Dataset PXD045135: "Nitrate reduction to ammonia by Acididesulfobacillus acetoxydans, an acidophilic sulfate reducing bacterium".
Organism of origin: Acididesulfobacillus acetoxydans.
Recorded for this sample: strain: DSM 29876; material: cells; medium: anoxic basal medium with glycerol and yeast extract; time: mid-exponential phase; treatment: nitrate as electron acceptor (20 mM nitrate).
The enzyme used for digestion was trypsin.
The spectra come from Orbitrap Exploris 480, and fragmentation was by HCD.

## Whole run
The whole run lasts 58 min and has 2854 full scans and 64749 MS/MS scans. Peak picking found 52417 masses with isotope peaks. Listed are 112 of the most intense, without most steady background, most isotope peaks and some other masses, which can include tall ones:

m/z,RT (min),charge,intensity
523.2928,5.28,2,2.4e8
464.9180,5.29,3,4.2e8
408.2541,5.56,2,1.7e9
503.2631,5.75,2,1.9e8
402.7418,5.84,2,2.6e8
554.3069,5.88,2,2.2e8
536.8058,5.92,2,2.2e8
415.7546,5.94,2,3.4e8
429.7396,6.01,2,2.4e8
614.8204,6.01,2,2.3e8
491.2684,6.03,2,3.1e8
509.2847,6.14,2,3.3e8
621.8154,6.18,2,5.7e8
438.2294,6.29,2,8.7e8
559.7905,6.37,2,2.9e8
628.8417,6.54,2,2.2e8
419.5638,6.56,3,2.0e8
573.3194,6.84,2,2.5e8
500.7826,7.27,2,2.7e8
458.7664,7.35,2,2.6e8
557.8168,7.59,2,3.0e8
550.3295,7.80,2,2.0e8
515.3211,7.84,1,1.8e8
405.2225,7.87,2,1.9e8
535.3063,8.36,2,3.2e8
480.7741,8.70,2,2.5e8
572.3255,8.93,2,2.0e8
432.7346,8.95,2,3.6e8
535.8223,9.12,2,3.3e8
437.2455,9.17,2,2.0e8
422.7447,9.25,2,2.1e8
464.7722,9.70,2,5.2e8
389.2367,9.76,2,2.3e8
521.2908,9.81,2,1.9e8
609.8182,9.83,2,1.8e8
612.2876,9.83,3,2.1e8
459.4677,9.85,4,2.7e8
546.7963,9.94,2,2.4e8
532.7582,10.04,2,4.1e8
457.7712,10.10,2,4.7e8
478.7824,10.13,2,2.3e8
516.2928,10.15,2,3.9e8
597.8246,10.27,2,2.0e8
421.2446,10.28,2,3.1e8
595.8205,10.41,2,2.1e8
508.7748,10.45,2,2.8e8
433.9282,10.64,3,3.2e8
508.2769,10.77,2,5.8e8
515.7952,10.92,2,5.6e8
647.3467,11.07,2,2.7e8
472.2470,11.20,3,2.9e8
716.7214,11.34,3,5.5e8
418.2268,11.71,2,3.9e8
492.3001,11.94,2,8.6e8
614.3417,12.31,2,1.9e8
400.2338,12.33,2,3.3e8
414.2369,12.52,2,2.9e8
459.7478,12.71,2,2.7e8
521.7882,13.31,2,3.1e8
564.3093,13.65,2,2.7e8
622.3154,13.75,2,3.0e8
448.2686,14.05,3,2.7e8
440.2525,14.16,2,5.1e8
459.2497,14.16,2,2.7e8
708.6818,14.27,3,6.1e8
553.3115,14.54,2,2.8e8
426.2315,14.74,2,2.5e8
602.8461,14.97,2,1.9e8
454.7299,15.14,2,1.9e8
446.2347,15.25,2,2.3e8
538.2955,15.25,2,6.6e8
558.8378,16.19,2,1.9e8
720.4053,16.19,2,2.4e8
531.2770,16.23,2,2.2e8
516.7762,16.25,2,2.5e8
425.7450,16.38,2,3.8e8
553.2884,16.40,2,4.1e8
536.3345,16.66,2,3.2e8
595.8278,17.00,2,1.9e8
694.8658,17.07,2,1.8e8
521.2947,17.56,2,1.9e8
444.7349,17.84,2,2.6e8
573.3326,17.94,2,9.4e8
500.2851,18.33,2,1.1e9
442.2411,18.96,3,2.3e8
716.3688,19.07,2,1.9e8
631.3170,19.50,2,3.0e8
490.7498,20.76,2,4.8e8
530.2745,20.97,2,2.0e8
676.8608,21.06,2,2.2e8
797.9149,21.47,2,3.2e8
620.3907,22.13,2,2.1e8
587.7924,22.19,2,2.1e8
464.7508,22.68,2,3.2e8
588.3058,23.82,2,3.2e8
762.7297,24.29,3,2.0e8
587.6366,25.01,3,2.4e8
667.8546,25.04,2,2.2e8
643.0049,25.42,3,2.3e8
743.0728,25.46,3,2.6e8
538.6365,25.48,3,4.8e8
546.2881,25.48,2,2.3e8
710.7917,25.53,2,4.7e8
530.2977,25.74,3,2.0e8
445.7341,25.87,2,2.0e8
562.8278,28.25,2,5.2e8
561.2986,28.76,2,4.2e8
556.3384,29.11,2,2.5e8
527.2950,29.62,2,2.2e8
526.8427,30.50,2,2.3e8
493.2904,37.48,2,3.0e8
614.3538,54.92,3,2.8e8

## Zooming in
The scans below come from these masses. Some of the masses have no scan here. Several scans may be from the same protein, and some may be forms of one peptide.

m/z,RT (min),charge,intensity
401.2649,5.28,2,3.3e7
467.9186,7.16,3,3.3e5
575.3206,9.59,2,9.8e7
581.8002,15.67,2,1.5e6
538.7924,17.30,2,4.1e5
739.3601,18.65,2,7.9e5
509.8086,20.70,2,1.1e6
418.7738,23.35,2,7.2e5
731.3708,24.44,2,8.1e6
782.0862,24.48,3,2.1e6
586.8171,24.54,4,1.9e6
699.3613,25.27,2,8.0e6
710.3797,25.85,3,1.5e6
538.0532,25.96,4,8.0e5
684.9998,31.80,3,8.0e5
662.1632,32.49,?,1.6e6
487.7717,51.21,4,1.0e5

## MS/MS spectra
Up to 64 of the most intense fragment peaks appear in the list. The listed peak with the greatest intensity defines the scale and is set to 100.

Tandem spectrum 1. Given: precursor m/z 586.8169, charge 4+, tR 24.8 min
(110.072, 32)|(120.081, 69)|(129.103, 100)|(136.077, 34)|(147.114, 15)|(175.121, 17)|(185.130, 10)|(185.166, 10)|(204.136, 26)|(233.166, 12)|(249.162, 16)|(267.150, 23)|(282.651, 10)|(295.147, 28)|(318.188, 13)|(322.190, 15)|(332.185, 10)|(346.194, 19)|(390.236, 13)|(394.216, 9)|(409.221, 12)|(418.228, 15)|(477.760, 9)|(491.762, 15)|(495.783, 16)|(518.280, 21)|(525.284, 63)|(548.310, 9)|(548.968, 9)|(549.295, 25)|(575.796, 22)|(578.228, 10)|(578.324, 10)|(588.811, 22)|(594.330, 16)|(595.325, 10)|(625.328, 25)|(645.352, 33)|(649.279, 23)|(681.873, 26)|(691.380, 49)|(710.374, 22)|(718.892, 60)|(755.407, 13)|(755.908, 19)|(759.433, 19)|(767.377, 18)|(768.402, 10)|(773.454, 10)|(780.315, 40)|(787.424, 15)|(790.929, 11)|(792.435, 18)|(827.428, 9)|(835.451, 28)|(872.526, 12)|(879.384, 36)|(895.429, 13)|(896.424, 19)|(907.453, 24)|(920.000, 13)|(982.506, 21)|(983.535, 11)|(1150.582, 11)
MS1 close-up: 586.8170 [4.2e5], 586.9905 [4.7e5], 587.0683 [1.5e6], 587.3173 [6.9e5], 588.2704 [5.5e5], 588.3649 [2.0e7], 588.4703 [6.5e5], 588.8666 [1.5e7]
Interpretation: SKGPHGVTAFLVDKDTPGFSVGK [near certain]
Protein: Acyl-CoA dehydrogenase (DEACI_1116, A0A8S0VW80)
Identified fragments: 110.072 [Imm-H]; 120.081 [Imm-F]; 129.103 [y1-H2O]; 147.114 [y1]; 204.136 [y2]; 282.651 [b6²⁺]; 332.185 [b7²⁺]; 346.194 [y7²⁺]; 390.236 [y4]; 409.221 [b9-H2O²⁺]; 418.228 [b9²⁺]; 491.762 [b10²⁺]; 518.280 [y10²⁺]; 548.310 [b11²⁺]; 575.796 [y11²⁺]; 594.330 [y6]; 625.328 [y12²⁺]; 645.352 [b7-H2O]; 681.873 [y13²⁺]; 691.380 [y7]; 710.374 [y21³⁺]; 755.407 [y14²⁺]; 755.908 [y14²⁺ M+1]; 768.402 [b15-NH3²⁺]; 790.929 [y15²⁺]; 792.435 [y8]; 827.428 [b16²⁺]; 835.451 [b9]; 907.453 [y9]; 982.506 [b10]; 1150.582 [y11]

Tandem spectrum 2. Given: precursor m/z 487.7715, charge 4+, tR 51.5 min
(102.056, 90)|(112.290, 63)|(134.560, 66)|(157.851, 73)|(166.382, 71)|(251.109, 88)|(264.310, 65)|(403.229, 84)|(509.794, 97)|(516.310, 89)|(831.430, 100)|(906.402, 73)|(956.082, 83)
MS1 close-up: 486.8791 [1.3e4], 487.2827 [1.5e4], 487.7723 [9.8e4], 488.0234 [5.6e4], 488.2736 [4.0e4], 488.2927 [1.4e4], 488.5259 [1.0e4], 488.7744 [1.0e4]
Interpretation: VKHPSEIVQVGEEIEVR [very likely]
Protein: 4-hydroxy-3-methylbut-2-enyl diphosphate reductase (ispH, A0A8S0WGN4)
Identified fragments: 102.056 [Imm-E]; 403.229 [y3]; 509.794 [b9²⁺]; 516.310 [y4]; 831.430 [y7]

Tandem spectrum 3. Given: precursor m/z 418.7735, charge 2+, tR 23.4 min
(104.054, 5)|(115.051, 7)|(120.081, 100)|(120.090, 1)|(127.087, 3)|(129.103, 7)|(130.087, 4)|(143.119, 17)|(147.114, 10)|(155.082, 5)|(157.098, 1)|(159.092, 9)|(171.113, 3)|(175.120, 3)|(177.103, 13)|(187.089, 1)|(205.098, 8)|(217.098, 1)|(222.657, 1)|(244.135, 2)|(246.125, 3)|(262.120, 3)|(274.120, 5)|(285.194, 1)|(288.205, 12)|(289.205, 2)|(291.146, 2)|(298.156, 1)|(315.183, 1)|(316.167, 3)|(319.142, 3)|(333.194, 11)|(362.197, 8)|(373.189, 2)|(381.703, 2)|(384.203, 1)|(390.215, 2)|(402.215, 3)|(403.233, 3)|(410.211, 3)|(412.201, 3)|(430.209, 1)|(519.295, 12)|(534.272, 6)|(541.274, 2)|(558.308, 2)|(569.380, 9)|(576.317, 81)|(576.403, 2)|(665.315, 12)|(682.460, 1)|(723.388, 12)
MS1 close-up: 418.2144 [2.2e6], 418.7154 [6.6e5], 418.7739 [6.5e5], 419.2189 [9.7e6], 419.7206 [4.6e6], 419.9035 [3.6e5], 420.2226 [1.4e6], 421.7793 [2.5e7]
Interpretation: GPLPILAR [very likely]
Protein: L-seryl-tRNA(Sec) selenium transferase (selA, A0A8S0Y4G9)
Identified fragments: 127.087 [a2]; 155.082 [b2]; 175.120 [y1]; 285.194 [y5²⁺]; 569.380 [y5]; 682.460 [y6]
Probable second peptide in the scan: GGFGVSWK, charge 2, m/z 419.22; its peaks: 115.051 [b2]; 147.114 [y1]; 262.120 [b3]; 319.142 [b4]; 333.194 [y2]; 519.295 [y4]; 576.317 [y5]; 723.388 [y6]

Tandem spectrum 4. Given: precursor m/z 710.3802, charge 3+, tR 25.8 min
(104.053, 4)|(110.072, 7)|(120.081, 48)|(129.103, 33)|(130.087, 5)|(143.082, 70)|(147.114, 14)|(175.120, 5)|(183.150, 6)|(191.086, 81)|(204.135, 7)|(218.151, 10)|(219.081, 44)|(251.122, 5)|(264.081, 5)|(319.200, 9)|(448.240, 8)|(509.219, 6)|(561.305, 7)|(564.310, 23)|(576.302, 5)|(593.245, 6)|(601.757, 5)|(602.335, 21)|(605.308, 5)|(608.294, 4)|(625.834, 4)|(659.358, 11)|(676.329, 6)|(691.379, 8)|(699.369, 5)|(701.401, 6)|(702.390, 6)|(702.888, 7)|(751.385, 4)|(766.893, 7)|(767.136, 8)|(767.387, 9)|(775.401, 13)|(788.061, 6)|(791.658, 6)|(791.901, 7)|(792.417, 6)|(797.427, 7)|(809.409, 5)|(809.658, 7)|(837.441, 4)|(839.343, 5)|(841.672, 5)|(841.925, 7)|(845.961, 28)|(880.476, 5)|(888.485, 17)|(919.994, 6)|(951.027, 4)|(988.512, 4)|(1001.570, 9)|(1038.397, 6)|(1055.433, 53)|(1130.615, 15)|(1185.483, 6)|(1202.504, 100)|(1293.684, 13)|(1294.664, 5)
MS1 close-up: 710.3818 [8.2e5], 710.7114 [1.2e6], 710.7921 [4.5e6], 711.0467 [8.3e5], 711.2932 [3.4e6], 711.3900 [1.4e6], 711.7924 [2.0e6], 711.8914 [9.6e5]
Compared with scan 1, the neutral mass is about 215.12 Da lighter. Recurring here: scan 1's y1, y2 and y7. Moved by the same mass: that scan's b10 to 767.387 (b8 here).
Interpretation: GPHGVTAFLVDKDTPGFSVGK [very likely]
Protein: Acyl-CoA dehydrogenase (DEACI_1116, A0A8S0VW80)
Identified fragments: 110.072 [Imm-H]; 120.081 [Imm-F]; 129.103 [y1-H2O]; 130.087 [y1-NH3]; 147.114 [y1]; 204.135 [y2]; 691.379 [y7]; 767.387 [b8]; 775.401 [y8-NH3]; 880.476 [b9]

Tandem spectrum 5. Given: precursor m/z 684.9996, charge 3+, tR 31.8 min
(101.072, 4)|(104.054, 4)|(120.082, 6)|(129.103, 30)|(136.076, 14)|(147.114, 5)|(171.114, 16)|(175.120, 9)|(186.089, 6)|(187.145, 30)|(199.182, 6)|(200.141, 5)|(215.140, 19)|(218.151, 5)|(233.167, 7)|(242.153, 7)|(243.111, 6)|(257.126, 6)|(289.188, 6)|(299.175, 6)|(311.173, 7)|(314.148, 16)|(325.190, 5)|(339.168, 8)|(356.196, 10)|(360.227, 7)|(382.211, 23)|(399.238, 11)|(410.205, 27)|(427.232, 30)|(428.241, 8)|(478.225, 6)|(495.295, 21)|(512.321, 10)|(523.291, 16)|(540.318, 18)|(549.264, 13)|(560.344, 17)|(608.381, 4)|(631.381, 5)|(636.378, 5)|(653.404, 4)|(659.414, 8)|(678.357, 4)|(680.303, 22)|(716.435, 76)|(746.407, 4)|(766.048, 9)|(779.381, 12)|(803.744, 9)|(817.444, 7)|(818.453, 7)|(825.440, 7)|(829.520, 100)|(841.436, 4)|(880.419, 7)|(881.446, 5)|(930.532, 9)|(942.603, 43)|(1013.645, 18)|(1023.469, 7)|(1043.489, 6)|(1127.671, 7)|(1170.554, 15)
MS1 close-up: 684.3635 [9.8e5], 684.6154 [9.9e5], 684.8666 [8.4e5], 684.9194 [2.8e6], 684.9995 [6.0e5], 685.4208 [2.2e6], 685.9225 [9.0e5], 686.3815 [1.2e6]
Interpretation: FITNSGYAGVYTVMASTDR [very likely]
Protein: Acyl-CoA dehydrogenase (DEACI_1116, A0A8S0VW80)
Identified fragments: 104.054 [Imm-M]; 120.082 [Imm-F]; 136.076 [Imm-Y]; 175.120 [y1]; 233.167 [a2]; 478.225 [y4]; 549.264 [y5]; 680.303 [y6]; 779.381 [y7]; 880.419 [y8]; 1043.489 [y9]
Probable second peptide in the scan: LGANAILGVSLAAAK, charge 2, m/z 684.92; its peaks: 147.114 [y1]; 171.114 [b2]; 218.151 [y2]; 289.188 [y3]; 356.196 [b4]; 360.227 [y4]; 427.232 [b5]; 540.318 [b6]; 560.344 [y6]; 653.404 [b7]; 659.414 [y7]; 716.435 [y8]; 829.520 [y9]; 942.603 [y10]

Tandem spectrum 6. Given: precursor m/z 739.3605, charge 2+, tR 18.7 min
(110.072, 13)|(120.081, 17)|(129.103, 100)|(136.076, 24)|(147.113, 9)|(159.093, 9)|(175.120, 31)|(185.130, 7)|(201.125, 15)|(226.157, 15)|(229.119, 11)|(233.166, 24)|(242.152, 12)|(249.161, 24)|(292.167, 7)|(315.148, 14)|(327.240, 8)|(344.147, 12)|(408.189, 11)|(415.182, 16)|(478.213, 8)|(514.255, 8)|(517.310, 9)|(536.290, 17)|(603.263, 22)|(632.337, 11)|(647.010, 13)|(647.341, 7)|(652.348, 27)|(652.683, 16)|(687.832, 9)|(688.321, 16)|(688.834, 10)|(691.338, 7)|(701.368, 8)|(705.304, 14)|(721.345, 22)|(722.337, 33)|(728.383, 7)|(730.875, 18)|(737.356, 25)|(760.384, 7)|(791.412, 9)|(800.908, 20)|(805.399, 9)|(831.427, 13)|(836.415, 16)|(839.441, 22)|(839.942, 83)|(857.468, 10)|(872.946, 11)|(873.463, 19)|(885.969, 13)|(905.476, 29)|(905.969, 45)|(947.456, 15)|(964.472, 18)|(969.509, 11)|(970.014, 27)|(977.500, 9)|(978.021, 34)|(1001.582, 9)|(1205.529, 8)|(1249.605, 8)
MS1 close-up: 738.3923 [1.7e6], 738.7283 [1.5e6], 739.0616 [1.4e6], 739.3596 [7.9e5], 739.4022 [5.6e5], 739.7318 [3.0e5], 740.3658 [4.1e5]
Interpretation: VEDAVQVGDM(ox)ISAK [very likely]
Protein: 4-hydroxy-3-methylbut-2-enyl diphosphate reductase (ispH, A0A8S0WGN4)
Identified fragments: 129.103 [y1-H2O]; 147.113 [y1]; 201.125 [a2]; 229.119 [b2]; 344.147 [b3]; 415.182 [b4]; 514.255 [b5]; 737.356 [y7]; 836.415 [y8]; 947.456 [y9-NH3]; 964.472 [y9]; 1249.605 [y12]

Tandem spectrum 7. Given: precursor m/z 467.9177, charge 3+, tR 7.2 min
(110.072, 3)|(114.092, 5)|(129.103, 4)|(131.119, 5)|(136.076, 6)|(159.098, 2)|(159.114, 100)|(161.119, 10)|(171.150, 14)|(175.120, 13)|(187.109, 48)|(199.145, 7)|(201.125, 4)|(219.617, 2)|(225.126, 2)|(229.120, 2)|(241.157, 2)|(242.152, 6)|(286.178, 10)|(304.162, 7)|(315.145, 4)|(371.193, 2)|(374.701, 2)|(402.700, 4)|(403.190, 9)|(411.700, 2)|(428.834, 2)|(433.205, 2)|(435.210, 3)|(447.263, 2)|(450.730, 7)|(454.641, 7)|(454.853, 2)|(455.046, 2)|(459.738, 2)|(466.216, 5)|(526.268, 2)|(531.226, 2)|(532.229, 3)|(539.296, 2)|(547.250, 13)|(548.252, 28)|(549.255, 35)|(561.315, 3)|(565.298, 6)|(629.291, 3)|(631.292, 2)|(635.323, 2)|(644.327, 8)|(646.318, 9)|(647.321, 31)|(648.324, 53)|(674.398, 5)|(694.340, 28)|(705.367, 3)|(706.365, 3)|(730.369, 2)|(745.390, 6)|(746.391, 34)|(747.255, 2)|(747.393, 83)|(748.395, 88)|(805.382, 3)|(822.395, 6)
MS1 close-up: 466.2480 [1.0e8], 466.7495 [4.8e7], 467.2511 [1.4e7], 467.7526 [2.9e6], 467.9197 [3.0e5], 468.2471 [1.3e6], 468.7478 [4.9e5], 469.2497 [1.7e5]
Interpretation: RGDHYVLNGSKR [very likely]
Protein: Acyl-CoA dehydrogenase (DEACI_1116, A0A8S0VW80)
Identified fragments: 110.072 [Imm-H]; 136.076 [Imm-Y]; 175.120 [y1]; 315.145 [b5²⁺]; 447.263 [y4]; 466.216 [b4]; 561.315 [y5]; 629.291 [b5]; 674.398 [y6]
Probable second peptide in the scan: LQEMMKR, charge 2, m/z 468.25; its peaks: 242.152 [b2]; 371.193 [b3]; 565.298 [y4]; 694.340 [y5]; 822.395 [y6]

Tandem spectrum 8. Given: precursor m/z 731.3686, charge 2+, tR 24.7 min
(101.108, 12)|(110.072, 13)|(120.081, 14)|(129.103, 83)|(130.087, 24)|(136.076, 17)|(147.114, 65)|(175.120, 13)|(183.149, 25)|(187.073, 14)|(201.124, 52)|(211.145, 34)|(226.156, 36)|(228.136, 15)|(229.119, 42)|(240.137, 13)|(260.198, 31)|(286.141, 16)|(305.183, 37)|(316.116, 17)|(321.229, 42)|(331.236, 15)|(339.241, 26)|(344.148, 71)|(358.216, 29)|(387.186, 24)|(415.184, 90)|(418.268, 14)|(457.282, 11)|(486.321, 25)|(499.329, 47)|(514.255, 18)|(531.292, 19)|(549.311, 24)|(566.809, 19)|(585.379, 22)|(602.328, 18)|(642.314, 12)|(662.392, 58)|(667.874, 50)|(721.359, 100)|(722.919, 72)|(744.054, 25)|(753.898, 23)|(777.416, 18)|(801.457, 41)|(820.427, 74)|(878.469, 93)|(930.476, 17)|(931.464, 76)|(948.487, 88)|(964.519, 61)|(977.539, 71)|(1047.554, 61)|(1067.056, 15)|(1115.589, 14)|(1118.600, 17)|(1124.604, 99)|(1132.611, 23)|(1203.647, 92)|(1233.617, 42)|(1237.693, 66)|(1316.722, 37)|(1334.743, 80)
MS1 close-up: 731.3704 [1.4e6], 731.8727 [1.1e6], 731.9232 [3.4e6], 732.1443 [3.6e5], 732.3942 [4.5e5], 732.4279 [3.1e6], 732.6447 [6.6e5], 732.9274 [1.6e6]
Relative to scan 6, this peptide measures about 15.98 Da lighter. Shared peaks include scan 6's b2, b3, b4, b5 and y1. Shifted by that mass: scan 6's y7 to 721.359, y8 to 820.427, y9 to 948.487, y12 to 1233.617.
Interpretation: VEDAVQVGDMISAK [near certain]
Protein: 4-hydroxy-3-methylbut-2-enyl diphosphate reductase (ispH, A0A8S0WGN4)
Identified fragments: 101.108 [Imm-K]; 129.103 [y1-H2O]; 130.087 [y1-NH3]; 147.114 [y1]; 201.124 [a2]; 229.119 [b2]; 286.141 [internal-DAV]; 305.183 [y3]; 316.116 [internal-EDA]; 344.148 [b3]; 387.186 [a4]; 415.184 [b4]; 418.268 [y4]; 514.255 [b5]; 531.292 [y5-H2O]; 549.311 [y5]; 642.314 [b6]; 721.359 [y7]; 820.427 [y8]; 930.476 [y9-H2O]; 931.464 [y9-NH3]; 948.487 [y9]; 1047.554 [y10]; 1118.600 [y11]; 1233.617 [y12]
Probable second peptide in the scan: KPLFVTDYPAAIK, charge 2, m/z 731.92; its peaks: 226.156 [b2]; 260.198 [y2]; 331.236 [y3]; 339.241 [b3]; 499.329 [y5]; 585.379 [b5]; 662.392 [y6]; 777.416 [y7]; 801.457 [b7]; 878.469 [y8]; 964.519 [b8]; 977.539 [y9]; 1124.604 [y10]; 1132.611 [b10]; 1203.647 [b11]; 1237.693 [y11]; 1334.743 [y12]

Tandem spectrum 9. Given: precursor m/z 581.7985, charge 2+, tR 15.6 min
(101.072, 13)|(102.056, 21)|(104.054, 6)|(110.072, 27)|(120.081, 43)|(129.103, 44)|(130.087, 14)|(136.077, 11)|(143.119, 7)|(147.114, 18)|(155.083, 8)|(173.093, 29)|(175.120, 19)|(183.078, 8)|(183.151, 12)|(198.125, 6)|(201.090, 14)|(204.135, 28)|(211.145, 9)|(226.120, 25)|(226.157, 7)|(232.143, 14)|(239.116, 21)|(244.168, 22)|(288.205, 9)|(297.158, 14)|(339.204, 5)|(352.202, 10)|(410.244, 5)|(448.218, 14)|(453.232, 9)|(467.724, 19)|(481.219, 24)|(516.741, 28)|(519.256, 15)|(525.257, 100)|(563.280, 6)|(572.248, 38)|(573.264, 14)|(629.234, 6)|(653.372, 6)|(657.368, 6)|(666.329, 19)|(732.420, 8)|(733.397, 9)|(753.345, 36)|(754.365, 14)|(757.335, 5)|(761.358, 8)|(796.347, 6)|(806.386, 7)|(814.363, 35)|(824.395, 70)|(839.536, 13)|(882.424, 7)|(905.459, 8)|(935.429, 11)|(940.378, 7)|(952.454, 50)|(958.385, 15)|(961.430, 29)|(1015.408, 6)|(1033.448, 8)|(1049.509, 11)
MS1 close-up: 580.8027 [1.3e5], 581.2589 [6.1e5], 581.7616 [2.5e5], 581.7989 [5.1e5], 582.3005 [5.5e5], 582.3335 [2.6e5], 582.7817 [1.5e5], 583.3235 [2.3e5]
Interpretation: LPQASFAGTDR [near certain]
Protein: L-seryl-tRNA(Sec) selenium transferase (selA, A0A8S0Y4G9)
Identified fragments: 101.072 [Imm-Q]; 120.081 [Imm-F]; 175.120 [y1]; 183.151 [a2]; 198.125 [internal-PQ-CO]; 211.145 [b2]; 226.120 [internal-PQ]; 297.158 [internal-PQA]; 339.204 [b3]; 410.244 [b4]; 448.218 [y4]; 467.724 [y9-H2O²⁺]; 516.741 [y10-NH3²⁺]; 519.256 [y5]; 525.257 [y10²⁺]; 666.329 [y6]; 806.386 [y8-H2O]; 824.395 [y8]; 935.429 [y9-NH3]; 952.454 [y9]; 1049.509 [y10]

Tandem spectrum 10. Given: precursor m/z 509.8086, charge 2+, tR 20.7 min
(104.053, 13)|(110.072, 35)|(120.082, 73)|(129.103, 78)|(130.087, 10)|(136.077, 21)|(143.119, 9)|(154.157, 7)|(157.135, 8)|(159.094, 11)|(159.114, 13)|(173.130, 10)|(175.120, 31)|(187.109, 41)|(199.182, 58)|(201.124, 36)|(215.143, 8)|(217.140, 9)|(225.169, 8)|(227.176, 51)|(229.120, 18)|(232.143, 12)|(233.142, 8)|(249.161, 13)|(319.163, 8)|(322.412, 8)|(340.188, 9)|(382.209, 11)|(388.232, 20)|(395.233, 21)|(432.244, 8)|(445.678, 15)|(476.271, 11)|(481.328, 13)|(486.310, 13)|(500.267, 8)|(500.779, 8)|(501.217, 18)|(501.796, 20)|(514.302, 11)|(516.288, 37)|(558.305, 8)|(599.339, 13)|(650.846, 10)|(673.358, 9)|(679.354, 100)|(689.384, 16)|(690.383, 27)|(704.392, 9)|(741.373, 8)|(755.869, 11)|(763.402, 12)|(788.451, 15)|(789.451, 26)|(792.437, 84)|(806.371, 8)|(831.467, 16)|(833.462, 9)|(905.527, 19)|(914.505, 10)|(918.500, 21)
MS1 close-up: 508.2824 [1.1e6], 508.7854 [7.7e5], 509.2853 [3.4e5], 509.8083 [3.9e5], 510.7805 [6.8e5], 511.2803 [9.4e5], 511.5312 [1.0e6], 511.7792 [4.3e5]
Interpretation: LLIYQAAAR [near certain]
Protein: Acyl-CoA dehydrogenase (DEACI_1116, A0A8S0VW80)
Identified fragments: 136.077 [Imm-Y]; 175.120 [y1]; 199.182 [a2]; 227.176 [b2]; 388.232 [y4]; 516.288 [y5]; 679.354 [y6]; 792.437 [y7]; 905.527 [y8]

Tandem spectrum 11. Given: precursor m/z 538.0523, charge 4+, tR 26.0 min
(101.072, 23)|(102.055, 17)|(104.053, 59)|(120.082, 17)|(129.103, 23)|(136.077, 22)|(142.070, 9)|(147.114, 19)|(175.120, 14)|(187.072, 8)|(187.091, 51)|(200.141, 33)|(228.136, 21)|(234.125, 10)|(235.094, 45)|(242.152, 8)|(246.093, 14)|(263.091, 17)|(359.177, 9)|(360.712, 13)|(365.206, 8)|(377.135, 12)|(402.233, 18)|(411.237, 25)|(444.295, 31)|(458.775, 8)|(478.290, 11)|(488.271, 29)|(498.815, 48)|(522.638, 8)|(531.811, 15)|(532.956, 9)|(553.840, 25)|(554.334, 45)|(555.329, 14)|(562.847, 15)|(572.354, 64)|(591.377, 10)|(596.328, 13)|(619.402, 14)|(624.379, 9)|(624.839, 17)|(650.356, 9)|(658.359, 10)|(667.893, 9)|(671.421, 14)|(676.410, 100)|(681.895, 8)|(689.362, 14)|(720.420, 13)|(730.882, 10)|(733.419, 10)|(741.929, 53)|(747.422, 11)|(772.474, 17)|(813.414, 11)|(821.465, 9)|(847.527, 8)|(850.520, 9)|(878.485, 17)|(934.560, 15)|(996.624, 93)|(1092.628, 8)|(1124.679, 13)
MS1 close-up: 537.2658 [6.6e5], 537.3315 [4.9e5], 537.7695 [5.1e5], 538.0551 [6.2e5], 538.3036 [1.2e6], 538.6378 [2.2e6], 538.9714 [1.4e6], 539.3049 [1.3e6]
Interpretation: RAHLLETLQEGETVQGIVR [near certain]
Protein: 4-hydroxy-3-methylbut-2-enyl diphosphate reductase (ispH, A0A8S0WGN4)
Identified fragments: 101.072 [Imm-Q]; 102.055 [Imm-E]; 175.120 [y1]; 360.712 [b6²⁺]; 365.206 [b3]; 402.233 [b7-H2O²⁺]; 411.237 [b7²⁺]; 444.295 [y4]; 458.775 [b8-H2O²⁺]; 478.290 [b4]; 531.811 [b9²⁺]; 555.329 [y5-NH3]; 572.354 [y5]; 591.377 [b5]; 596.328 [b10²⁺]; 624.839 [b11²⁺]; 671.421 [y6]; 689.362 [b12²⁺]; 720.420 [b6]; 730.882 [b13-H2O²⁺]; 772.474 [y7]; 821.465 [b7]; 934.560 [b8]

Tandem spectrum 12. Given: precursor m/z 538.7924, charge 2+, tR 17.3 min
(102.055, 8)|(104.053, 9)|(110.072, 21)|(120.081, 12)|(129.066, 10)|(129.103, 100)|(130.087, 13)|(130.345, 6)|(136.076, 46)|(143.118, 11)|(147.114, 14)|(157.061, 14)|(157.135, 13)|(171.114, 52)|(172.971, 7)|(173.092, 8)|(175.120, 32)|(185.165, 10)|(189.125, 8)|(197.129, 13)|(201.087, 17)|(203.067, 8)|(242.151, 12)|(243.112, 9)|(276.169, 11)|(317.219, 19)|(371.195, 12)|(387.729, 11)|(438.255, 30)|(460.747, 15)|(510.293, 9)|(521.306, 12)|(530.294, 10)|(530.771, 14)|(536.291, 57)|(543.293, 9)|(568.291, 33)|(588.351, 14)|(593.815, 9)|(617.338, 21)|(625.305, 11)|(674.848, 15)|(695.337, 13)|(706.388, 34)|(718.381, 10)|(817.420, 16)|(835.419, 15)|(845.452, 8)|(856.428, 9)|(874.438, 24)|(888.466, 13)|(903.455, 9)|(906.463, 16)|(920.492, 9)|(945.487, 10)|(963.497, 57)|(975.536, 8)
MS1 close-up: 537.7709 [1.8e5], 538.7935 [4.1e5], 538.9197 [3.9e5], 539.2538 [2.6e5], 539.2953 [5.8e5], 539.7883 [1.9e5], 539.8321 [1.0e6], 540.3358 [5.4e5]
Interpretation: LGAEGQGFKVA [near certain]
Protein: Acyl-CoA dehydrogenase (DEACI_1116, A0A8S0VW80)
Identified fragments: 102.055 [Imm-E]; 120.081 [Imm-F]; 143.118 [a2]; 171.114 [b2]; 189.125 [y2]; 242.151 [b3]; 243.112 [internal-GQG]; 317.219 [y3]; 371.195 [b4]; 521.306 [y5]; 706.388 [y7]; 817.420 [y8-H2O]; 835.419 [y8]; 888.466 [b9]; 906.463 [y9]; 945.487 [y10-H2O]; 963.497 [y10]

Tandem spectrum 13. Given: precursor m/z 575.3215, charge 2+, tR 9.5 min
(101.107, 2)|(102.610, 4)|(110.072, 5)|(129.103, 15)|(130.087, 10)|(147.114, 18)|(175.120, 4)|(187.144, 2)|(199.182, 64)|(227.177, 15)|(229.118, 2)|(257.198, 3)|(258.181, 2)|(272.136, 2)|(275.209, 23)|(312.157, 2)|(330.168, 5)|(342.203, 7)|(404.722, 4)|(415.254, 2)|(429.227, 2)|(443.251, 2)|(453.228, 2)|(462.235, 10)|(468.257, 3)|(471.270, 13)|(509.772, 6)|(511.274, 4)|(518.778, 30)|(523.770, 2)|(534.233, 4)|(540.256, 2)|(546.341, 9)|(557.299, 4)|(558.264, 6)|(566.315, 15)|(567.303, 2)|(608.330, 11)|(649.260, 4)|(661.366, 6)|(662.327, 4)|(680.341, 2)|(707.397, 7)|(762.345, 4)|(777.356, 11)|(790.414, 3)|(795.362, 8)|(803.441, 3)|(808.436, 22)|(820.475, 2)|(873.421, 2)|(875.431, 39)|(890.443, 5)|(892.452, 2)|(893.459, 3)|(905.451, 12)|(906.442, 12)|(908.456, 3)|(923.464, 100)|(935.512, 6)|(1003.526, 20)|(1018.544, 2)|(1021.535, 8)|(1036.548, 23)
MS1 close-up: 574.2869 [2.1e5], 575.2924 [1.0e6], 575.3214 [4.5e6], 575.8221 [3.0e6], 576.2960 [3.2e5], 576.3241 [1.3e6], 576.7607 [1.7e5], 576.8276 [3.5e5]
Interpretation: IIDFDRDKK [near certain]
Protein: 4-hydroxy-3-methylbut-2-enyl diphosphate reductase (ispH, A0A8S0WGN4)
Identified fragments: 101.107 [Imm-K]; 129.103 [y1-H2O]; 130.087 [y1-NH3]; 147.114 [y1]; 199.182 [a2]; 227.177 [b2]; 229.118 [internal-ID]; 257.198 [y2-H2O]; 258.181 [y2-NH3]; 272.136 [internal-DR]; 275.209 [y2]; 342.203 [b3]; 404.722 [y6²⁺]; 453.228 [y7-H2O²⁺]; 462.235 [y7²⁺]; 509.772 [y8-H2O²⁺]; 518.778 [y8²⁺]; 534.233 [internal-DFDR]; 546.341 [y4]; 566.315 [p-H2O²⁺]; 661.366 [y5]; 808.436 [y6]; 875.431 [b7]; 905.451 [y7-H2O]; 906.442 [y7-NH3]; 923.464 [y7]; 1003.526 [b8]; 1018.544 [y8-H2O]; 1036.548 [y8]

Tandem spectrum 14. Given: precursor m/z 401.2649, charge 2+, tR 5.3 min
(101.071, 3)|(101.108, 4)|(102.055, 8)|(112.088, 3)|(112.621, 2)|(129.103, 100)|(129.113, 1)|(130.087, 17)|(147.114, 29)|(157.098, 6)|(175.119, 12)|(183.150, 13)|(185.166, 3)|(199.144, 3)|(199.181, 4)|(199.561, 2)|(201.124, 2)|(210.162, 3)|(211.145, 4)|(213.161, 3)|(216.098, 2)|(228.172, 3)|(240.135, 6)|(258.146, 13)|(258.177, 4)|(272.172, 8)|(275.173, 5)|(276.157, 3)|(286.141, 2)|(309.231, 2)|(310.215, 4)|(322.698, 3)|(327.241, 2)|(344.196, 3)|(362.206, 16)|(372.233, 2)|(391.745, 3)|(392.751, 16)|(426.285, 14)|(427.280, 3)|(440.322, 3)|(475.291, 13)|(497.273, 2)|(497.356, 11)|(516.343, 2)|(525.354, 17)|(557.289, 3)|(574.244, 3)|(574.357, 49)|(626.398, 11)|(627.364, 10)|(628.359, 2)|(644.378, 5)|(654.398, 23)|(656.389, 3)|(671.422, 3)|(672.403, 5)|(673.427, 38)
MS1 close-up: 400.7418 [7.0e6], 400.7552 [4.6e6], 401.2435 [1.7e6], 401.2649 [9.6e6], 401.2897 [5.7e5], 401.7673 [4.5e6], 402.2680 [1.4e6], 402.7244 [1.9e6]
Interpretation: KVVLSQK [near certain]
Protein: 4-hydroxy-3-methylbut-2-enyl diphosphate reductase (ispH, A0A8S0WGN4)
Identified fragments: 101.071 [Imm-Q]; 101.108 [a1]; 129.103 [y1-H2O]; 130.087 [y1-NH3]; 147.114 [y1]; 185.166 [internal-VL-CO]; 199.144 [internal-VV]; 201.124 [internal-LS]; 210.162 [b2-H2O]; 211.145 [b2-NH3]; 213.161 [internal-VL]; 216.098 [internal-SQ]; 228.172 [b2]; 258.146 [y2-NH3]; 275.173 [y2]; 309.231 [b3-H2O]; 310.215 [b3-NH3]; 327.241 [b3]; 344.196 [y3-H2O]; 362.206 [y3]; 392.751 [p-NH3²⁺]; 440.322 [b4]; 475.291 [y4]; 574.357 [y5]; 673.427 [y6]

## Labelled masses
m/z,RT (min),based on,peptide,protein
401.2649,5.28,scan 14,KVVLSQK,ispH
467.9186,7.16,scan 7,RGDHYVLNGSKR,Acyl-CoA dehydrogenase (A0A8S0VW80)
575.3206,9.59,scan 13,IIDFDRDKK,ispH
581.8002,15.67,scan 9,LPQASFAGTDR,selA
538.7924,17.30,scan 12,LGAEGQGFKVA,Acyl-CoA dehydrogenase (A0A8S0VW80)
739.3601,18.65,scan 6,VEDAVQVGDM(ox)ISAK,ispH
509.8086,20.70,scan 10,LLIYQAAAR,Acyl-CoA dehydrogenase (A0A8S0VW80)
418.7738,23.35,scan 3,GPLPILAR,selA
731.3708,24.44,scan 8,VEDAVQVGDMISAK,ispH
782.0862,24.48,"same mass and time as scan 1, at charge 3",SKGPHGVTAFLVDKDTPGFSVGK,Acyl-CoA dehydrogenase (A0A8S0VW80)
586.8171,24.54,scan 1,SKGPHGVTAFLVDKDTPGFSVGK,Acyl-CoA dehydrogenase (A0A8S0VW80)
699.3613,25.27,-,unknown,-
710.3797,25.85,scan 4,GPHGVTAFLVDKDTPGFSVGK,Acyl-CoA dehydrogenase (A0A8S0VW80)
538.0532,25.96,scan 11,RAHLLETLQEGETVQGIVR,ispH
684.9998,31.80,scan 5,FITNSGYAGVYTVMASTDR,Acyl-CoA dehydrogenase (A0A8S0VW80)
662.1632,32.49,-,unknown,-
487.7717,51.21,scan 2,VKHPSEIVQVGEEIEVR,ispH

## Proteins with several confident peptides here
- Scans 1, 4, 5, 7, 10 and 12: 6 peptides of Acyl-CoA dehydrogenase (DEACI_1116, A0A8S0VW80). These scans cover residues 165-218, 246-256 and 318-326 of its 400 residues.
- Scans 2, 6, 8, 11, 13 and 14: 5 peptides of 4-hydroxy-3-methylbut-2-enyl diphosphate reductase (ispH, A0A8S0WGN4). These scans cover residues 462-477, 488-506, 534-550 and 623-636 of its 692 residues.
- Scans 3 and 9: 2 peptides of L-seryl-tRNA(Sec) selenium transferase (selA, A0A8S0Y4G9). These scans cover residues 83-93 and 473-480 of its 509 residues.